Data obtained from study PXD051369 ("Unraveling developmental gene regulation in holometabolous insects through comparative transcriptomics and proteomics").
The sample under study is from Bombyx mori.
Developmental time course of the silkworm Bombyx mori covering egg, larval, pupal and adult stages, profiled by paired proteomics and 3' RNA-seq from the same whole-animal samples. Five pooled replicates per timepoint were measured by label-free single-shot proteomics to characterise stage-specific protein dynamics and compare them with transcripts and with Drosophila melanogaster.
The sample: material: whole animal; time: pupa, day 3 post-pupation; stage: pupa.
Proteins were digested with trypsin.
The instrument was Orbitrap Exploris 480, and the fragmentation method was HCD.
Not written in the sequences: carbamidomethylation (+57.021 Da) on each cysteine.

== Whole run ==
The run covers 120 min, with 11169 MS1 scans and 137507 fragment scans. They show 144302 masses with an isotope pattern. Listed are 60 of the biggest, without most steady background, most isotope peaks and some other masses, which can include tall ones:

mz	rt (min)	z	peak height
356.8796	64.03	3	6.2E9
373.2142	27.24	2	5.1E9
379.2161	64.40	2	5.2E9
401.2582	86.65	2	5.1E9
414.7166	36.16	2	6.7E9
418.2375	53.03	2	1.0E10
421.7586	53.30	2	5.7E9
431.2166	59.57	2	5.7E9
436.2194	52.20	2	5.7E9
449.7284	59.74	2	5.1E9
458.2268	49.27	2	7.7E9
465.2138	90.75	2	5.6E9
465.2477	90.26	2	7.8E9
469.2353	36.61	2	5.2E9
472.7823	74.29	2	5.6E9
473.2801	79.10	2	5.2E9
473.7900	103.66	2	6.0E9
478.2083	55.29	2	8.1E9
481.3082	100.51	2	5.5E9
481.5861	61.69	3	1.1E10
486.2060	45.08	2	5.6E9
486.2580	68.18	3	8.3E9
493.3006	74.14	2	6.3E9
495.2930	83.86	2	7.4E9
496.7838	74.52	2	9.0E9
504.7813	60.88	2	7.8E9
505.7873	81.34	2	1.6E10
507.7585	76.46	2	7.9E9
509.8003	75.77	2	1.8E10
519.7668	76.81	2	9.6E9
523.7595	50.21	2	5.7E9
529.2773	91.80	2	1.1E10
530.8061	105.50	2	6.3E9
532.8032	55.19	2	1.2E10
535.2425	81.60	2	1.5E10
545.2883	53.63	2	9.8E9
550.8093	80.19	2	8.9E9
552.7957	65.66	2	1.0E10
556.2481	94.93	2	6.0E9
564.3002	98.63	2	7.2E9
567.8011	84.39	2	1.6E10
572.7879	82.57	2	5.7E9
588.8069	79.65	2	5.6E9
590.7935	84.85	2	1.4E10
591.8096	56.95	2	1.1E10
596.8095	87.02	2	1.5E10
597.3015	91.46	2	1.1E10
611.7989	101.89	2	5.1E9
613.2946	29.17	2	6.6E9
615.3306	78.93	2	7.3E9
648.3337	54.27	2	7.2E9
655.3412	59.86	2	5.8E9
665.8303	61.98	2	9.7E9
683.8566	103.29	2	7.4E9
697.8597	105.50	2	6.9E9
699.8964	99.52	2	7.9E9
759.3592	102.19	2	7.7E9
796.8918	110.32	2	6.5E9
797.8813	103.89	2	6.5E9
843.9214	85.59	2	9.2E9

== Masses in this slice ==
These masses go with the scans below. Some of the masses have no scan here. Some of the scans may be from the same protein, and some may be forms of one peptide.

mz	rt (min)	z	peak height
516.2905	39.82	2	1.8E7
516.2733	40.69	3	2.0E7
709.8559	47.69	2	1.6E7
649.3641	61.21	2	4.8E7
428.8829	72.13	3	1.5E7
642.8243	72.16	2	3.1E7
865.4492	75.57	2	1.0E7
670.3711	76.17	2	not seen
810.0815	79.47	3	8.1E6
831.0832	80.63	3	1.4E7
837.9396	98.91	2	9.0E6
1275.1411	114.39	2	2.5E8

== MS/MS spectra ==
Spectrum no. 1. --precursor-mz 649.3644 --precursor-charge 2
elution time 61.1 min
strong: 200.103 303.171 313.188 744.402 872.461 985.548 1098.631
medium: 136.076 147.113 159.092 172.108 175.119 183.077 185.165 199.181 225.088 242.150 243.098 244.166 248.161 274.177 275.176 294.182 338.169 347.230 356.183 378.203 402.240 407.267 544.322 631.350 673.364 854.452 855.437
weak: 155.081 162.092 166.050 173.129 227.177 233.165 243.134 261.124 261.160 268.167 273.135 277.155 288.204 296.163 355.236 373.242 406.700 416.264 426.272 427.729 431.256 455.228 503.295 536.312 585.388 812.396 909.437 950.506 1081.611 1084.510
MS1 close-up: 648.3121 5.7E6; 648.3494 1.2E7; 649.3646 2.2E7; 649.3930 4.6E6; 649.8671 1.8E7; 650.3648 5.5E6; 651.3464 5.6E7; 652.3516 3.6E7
Explained peaks: {"172.11": "a2", "175.12": "y1", "183.08": "b2-NH3", "199.18": "int. LL-CO", "200.10": "b2", "227.18": "int. LL", "242.15": "int. QL", "288.20": "y2", "296.16": "b3-NH3", "313.19": "b3", "355.24": "int. QLL", "416.26": "y3", "426.27": "b4", "427.73": "y7-H2O++", "544.32": "y4", "673.36": "y5", "744.40": "y6", "854.45": "y7-H2O", "855.44": "y7-NH3", "872.46": "y7", "985.55": "y8", "1081.61": "y9-NH3", "1098.63": "y9"}
Hits:
1. AQLLQAEQQLR (prob. 99%)
Source protein: Nesprin-1 (A0A8R2LZD3)

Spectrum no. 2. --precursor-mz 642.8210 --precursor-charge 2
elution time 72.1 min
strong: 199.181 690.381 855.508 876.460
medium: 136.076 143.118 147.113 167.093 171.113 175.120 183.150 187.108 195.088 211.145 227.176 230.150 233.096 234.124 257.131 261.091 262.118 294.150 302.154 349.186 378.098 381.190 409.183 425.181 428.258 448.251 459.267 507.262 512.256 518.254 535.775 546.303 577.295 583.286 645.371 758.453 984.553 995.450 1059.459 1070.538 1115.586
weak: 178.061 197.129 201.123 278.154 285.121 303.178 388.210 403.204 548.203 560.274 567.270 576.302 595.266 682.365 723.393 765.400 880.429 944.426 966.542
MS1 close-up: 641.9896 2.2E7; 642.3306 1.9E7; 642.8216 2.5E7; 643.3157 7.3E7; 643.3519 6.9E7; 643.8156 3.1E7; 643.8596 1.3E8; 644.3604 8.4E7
Explained peaks: {"175.12": "y1", "187.11": "a2", "381.19": "a4", "409.18": "b4", "448.25": "y4", "507.26": "y8++", "535.78": "y9++", "560.27": "y5-NH3", "567.27": "a5", "576.30": "y10-H2O++", "577.30": "y5", "595.27": "b5", "690.38": "y6", "876.46": "y7", "1070.54": "y9"}
Hits:
1. DVGHWLEATTR (prob. 99%)
Source protein: Nesprin-1 (A0A8R2LZD3)

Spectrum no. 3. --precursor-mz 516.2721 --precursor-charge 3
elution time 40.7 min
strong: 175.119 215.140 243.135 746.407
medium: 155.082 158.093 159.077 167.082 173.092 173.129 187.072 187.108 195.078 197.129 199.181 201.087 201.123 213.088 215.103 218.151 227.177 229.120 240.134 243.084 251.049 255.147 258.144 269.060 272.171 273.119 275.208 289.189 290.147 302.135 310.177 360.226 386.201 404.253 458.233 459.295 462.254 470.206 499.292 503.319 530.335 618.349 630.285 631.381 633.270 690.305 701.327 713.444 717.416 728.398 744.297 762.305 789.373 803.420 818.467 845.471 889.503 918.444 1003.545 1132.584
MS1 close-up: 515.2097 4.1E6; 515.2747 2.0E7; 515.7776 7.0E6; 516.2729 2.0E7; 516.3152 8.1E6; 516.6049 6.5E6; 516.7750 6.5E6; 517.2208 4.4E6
Explained peaks: {"215.14": "a2", "243.14": "b2", "275.21": "y2", "302.14": "int. ETA", "386.20": "int. NATV", "404.25": "y3", "503.32": "y4", "618.35": "y5", "717.42": "y6", "818.47": "y7", "889.50": "y8", "1003.55": "y9", "1132.58": "y10"}
Hits:
1. LETAENATVDVEKK (prob. 99%)
Source protein: Nesprin-1 (A0A8R2LZD3)

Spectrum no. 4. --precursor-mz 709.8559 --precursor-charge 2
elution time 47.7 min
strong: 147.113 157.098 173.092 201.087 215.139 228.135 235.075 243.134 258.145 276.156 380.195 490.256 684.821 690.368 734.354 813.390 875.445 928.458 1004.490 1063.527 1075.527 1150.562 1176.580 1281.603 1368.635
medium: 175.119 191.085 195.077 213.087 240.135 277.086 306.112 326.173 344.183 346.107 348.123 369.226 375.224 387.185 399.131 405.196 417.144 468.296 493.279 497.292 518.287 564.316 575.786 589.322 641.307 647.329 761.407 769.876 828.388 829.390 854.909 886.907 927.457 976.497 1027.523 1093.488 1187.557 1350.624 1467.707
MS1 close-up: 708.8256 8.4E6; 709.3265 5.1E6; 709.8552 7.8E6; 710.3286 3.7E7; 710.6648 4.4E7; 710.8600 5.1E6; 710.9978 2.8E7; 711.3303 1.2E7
Relative to scan 3, this peptide measures about 128.10 Da lighter. The peaks in common include scan 3's b2. Shifted by that mass: that scan's y2 to 147.11 (y1 here), y3 to 276.16 (y2 here), y4 to 375.22 (y3 here), y5 to 490.26 (y4 here), y6 to 589.32 (y5 here).
Explained peaks: {"147.11": "y1", "215.14": "a2", "243.13": "b2", "258.15": "y2-H2O", "276.16": "y2", "326.17": "b3-H2O", "344.18": "b3", "375.22": "y3", "490.26": "y4", "589.32": "y5", "690.37": "y6", "761.41": "y7", "875.45": "y8", "1004.49": "y9", "1075.53": "y10", "1176.58": "y11"}
Hits:
1. LETAENATVDVEK (prob. 99%)
Source protein: Nesprin-1 (A0A8R2LZD3)

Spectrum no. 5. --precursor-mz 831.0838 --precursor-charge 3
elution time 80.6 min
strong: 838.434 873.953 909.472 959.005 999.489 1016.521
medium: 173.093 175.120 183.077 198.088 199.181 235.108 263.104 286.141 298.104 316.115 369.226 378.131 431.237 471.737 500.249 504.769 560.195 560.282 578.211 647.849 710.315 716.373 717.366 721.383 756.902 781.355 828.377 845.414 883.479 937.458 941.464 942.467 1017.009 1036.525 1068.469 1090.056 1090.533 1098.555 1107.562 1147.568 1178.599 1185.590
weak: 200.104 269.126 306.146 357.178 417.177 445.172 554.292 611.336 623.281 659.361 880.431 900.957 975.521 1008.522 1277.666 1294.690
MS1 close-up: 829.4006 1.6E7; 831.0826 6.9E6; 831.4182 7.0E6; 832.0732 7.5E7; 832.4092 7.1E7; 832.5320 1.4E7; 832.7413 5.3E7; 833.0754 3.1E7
Explained peaks: {"175.12": "y1", "286.14": "int. EGV", "357.18": "int. GVEA", "417.18": "int. FGPD", "431.24": "y4", "471.74": "y9++", "500.25": "y10++", "560.28": "y5", "611.34": "b5", "716.37": "y7", "845.41": "y8", "880.43": "b8", "937.46": "b9", "942.47": "y9", "999.49": "y10", "1036.53": "b10", "1090.53": "b11-NH3", "1098.56": "y11", "1107.56": "b11", "1178.60": "b12", "1185.59": "y12"}
Hits:
1. LNVHFGPDGVAAQSVGPEGVEANAR (prob. 99%)
Source protein: Nesprin-1 (A0A8R2LZD3)
Probably co-isolated: EADFDVAAYAFPAKDEQTRPPR, charge 3, m/z 832.07; its peaks: b3 316.12, y3 369.23, b5 578.21, y7 883.48, y11 1294.69

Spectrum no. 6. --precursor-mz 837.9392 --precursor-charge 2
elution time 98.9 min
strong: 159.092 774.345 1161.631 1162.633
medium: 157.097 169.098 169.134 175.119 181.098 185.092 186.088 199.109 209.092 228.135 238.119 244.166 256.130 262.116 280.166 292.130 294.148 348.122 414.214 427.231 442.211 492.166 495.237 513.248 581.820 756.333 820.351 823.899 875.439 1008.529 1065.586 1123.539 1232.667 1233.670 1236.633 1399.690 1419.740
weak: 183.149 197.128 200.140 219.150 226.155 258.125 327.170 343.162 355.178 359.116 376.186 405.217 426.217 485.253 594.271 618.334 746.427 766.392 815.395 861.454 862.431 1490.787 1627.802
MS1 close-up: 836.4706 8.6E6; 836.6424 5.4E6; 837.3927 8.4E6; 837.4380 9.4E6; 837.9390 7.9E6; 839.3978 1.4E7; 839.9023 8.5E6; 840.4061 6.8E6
Explained peaks: {"157.10": "a2", "159.09": "immonium W", "175.12": "y1", "185.09": "b2", "228.14": "a3", "238.12": "b3-H2O", "256.13": "b3", "355.18": "int. PAW", "414.21": "a4", "426.22": "int. PAWA", "442.21": "b4", "485.25": "a5", "495.24": "b5-H2O", "513.25": "b5", "1161.63": "y11", "1162.63": "y11 13C", "1232.67": "y12", "1233.67": "y12 13C"}
Hits:
1. SPAWAPGGLSYAEIVR picked at isotope +1 (prob. 85%)
Source protein: Nesprin-1 (A0A8R2LZD3)

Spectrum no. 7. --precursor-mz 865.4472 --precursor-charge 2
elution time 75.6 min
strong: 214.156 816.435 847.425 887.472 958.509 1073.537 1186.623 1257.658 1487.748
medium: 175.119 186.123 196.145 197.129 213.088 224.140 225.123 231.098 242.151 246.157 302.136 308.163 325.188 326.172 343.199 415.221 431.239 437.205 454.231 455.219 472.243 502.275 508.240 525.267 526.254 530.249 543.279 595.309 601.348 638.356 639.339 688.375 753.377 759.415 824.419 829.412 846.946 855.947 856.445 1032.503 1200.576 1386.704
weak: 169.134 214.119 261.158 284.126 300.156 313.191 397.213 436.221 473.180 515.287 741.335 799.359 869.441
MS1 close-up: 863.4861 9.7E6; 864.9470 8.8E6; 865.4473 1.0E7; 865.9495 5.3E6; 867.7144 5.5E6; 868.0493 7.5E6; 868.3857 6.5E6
Explained peaks: {"175.12": "y1", "213.09": "int. TE-H2O", "214.16": "a2", "224.14": "b2-H2O", "225.12": "b2-NH3", "231.10": "int. TE", "242.15": "b2", "246.16": "y2", "284.13": "int. TEA-H2O", "300.16": "int. ALD", "302.14": "int. TEA", "325.19": "b3-H2O", "326.17": "b3-NH3", "343.20": "b3", "415.22": "int. LTEA", "431.24": "y4", "454.23": "b4-H2O", "455.22": "b4-NH3", "472.24": "b4", "502.28": "y5", "515.29": "a5", "525.27": "b5-H2O", "526.25": "b5-NH3", "543.28": "b5", "601.35": "y6", "638.36": "b6-H2O", "639.34": "b6-NH3", "688.38": "y7", "753.38": "b7-H2O", "759.42": "y8", "816.44": "y9", "824.42": "b8-H2O", "855.95": "parent-H2O++", "856.45": "parent-NH3++", "887.47": "y10", "958.51": "y11", "1073.54": "y12", "1186.62": "y13", "1257.66": "y14", "1386.70": "y15", "1487.75": "y16"}
Hits:
1. QLTEALDAAGASVAGQAR picked at isotope +1 (prob. 99%)
Source protein: Nesprin-1 (A0A8R2LZD3)

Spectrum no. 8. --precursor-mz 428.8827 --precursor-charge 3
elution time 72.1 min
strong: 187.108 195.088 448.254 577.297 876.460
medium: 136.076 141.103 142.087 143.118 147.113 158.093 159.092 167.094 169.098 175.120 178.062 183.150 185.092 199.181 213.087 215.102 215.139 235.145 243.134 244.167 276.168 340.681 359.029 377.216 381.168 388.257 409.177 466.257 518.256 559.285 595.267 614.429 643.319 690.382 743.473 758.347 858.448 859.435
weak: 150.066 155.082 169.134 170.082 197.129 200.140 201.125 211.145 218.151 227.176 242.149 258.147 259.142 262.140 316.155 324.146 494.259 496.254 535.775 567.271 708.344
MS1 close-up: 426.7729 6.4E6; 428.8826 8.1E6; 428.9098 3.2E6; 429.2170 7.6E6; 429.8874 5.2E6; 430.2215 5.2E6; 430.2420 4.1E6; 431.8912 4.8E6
The same neutral mass as scan 2, in a different charge state and at about the same time. Shared peaks include scan 2's b5, y1, y4, y5, y6, y7 and y9++.
Explained peaks: {"158.09": "y1-NH3", "159.09": "immonium W", "167.09": "int. GH-CO", "175.12": "y1", "187.11": "a2", "195.09": "int. GH", "215.10": "b2", "215.14": "int. LE-CO", "243.13": "int. LE", "259.14": "y2-NH3", "276.17": "y2", "324.15": "int. HW", "377.22": "y3", "381.17": "int. GHW", "448.25": "y4", "535.78": "y9++", "559.29": "y5-H2O", "567.27": "a5", "577.30": "y5", "595.27": "b5", "690.38": "y6", "708.34": "b6", "858.45": "y7-H2O", "859.44": "y7-NH3", "876.46": "y7"}
Hits:
1. DVGHWLEATTR (prob. 99%)
Source protein: Nesprin-1 (A0A8R2LZD3)

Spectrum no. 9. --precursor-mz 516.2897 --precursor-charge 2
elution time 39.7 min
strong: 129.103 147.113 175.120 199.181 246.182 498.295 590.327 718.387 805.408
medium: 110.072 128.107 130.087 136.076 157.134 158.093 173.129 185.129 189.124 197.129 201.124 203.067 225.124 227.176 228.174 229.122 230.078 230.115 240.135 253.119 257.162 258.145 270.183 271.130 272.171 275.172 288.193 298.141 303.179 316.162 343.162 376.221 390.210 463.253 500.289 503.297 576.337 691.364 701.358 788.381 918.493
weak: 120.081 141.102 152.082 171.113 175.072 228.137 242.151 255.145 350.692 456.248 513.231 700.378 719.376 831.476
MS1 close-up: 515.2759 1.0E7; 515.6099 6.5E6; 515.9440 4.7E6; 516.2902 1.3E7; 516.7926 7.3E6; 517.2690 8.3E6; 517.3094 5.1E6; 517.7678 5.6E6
Explained peaks: {"129.10": "y1-H2O", "130.09": "y1-NH3", "147.11": "y1", "199.18": "a2", "227.18": "b2", "257.16": "y2-H2O", "258.15": "y2-NH3", "275.17": "y2", "343.16": "int. IND", "376.22": "y3", "456.25": "b4", "463.25": "y4", "576.34": "y5", "691.36": "y6", "788.38": "y7-NH3", "805.41": "y7", "918.49": "y8"}
Hits:
1. IINDISTQK (prob. 99%)
Source protein: Nesprin-1 (A0A8R2LZD3)

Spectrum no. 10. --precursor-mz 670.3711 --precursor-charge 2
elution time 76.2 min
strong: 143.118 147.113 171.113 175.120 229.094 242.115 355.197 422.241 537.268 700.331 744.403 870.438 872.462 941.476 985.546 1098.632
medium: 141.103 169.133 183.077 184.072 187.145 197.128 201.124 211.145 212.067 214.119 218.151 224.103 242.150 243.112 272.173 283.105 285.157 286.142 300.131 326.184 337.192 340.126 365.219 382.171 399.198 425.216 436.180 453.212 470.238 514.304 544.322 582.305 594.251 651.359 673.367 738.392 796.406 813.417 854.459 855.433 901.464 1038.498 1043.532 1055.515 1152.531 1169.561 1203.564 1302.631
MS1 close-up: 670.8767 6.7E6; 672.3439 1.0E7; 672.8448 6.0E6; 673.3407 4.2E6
Compared with scan 1, the neutral mass is about 42.01 Da heavier. The peaks in common include that scan's y1, y4, y5, y6, y7, y8 and y9. Shifted by that mass: scan 1's b2 to 242.12, b3 to 355.20.
Explained peaks: {"175.12": "y1", "214.12": "a2", "224.10": "b2-H2O", "242.12": "b2", "337.19": "b3-H2O", "355.20": "b3", "544.32": "y4", "673.37": "y5", "744.40": "y6", "854.46": "y7-H2O", "855.43": "y7-NH3", "872.46": "y7", "985.55": "y8", "1098.63": "y9"}
Hits:
1. [Acetyl]-AQLLQAEQQLR (prob. 80%)
Source protein: Nesprin-1 (A0A8R2LZD3), if the peptide is right

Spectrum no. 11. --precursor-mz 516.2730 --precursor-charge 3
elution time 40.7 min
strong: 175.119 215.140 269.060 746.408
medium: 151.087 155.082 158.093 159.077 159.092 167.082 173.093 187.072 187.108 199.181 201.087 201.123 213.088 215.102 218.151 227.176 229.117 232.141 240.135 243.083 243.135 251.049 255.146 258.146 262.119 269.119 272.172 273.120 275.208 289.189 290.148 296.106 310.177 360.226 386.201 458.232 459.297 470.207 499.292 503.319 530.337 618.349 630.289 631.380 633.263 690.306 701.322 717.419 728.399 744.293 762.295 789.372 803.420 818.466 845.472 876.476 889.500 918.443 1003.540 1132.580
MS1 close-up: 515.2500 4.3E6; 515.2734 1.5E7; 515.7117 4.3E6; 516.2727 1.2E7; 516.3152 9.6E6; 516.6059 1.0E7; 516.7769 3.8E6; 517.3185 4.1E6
Same precursor as scan 3 and at about the same time. The peaks in common include that scan's y2, y4, y5, y6, y7, y8, y9 and y10.
Explained peaks: {"215.14": "a2", "243.14": "b2", "275.21": "y2", "503.32": "y4", "618.35": "y5", "717.42": "y6", "818.47": "y7", "889.50": "y8", "1003.54": "y9", "1132.58": "y10"}
Hits:
1. LETAENATVDVEKK (prob. 99%)
Source protein: Nesprin-1 (A0A8R2LZD3)

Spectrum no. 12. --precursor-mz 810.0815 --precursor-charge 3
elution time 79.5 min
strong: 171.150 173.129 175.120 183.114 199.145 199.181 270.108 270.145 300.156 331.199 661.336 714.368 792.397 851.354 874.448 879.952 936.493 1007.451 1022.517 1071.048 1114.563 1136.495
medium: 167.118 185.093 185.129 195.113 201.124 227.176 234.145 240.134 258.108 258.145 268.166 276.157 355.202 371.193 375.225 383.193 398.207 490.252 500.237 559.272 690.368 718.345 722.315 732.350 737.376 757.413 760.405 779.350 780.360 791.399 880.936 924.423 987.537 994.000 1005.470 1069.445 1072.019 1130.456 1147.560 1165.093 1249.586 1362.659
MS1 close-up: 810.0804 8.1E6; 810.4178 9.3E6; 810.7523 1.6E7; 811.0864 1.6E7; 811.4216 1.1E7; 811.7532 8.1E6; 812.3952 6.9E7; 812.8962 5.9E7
Against scan 4, this peptide measures about 1009.53 Da heavier. The peaks in common include scan 4's y2, y3, y4 and y6.
Explained peaks: {"173.13": "a2", "183.11": "b2-H2O", "201.12": "b2", "258.15": "y2-H2O", "270.11": "int. PGD", "270.15": "b3-H2O", "276.16": "y2", "375.23": "y3", "383.19": "int. PGDL", "490.25": "y4", "690.37": "y6", "714.37": "y20+++", "879.95": "y16++", "936.49": "y17++", "994.00": "y18++", "1022.52": "y19++", "1071.05": "y20++", "1114.56": "y21++", "1165.09": "y22++"}
Hits:
1. VTSPGDLPSRLETAENATVDVEK (prob. 99%)
Source protein: Nesprin-1 (A0A8R2LZD3)
Probably co-isolated: VVSVEKDPTLGGTCLNVGCIPSK, charge 3, m/z 810.75; its peaks: b2 199.15, y2 234.15, y3 331.20, y6 661.34, b7 757.41, y7 760.41, y8 874.45, y9 987.54, y10 1147.56, y13 1362.66

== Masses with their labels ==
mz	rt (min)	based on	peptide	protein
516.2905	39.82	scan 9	IINDISTQK	Nesprin-1 (A0A8R2LZD3)
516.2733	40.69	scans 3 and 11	LETAENATVDVEKK	Nesprin-1 (A0A8R2LZD3)
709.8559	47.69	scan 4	LETAENATVDVEK	Nesprin-1 (A0A8R2LZD3)
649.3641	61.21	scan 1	AQLLQAEQQLR	Nesprin-1 (A0A8R2LZD3)
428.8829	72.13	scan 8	DVGHWLEATTR	Nesprin-1 (A0A8R2LZD3)
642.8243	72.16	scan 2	DVGHWLEATTR	Nesprin-1 (A0A8R2LZD3)
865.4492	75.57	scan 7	QLTEALDAAGASVAGQAR picked at isotope +1	Nesprin-1 (A0A8R2LZD3)
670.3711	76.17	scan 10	[Acetyl]-AQLLQAEQQLR (uncertain)	Nesprin-1 (A0A8R2LZD3), if the peptide is right
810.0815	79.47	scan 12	VTSPGDLPSRLETAENATVDVEK	Nesprin-1 (A0A8R2LZD3)
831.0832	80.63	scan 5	LNVHFGPDGVAAQSVGPEGVEANAR	Nesprin-1 (A0A8R2LZD3)
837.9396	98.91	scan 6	SPAWAPGGLSYAEIVR picked at isotope +1	Nesprin-1 (A0A8R2LZD3)
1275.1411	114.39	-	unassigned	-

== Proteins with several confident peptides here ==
- Scans 1, 2, 3, 4, 5, 6, 7, 8, 9, 11 and 12: 9 peptides of Nesprin-1 (A0A8R2LZD3). These scans cover residues 7707-7730, 7754-7764, 7786-7794, 7804-7846, 7867-7877 and 7968-7983 of its 16957 residues. Scan 10 may belong here too.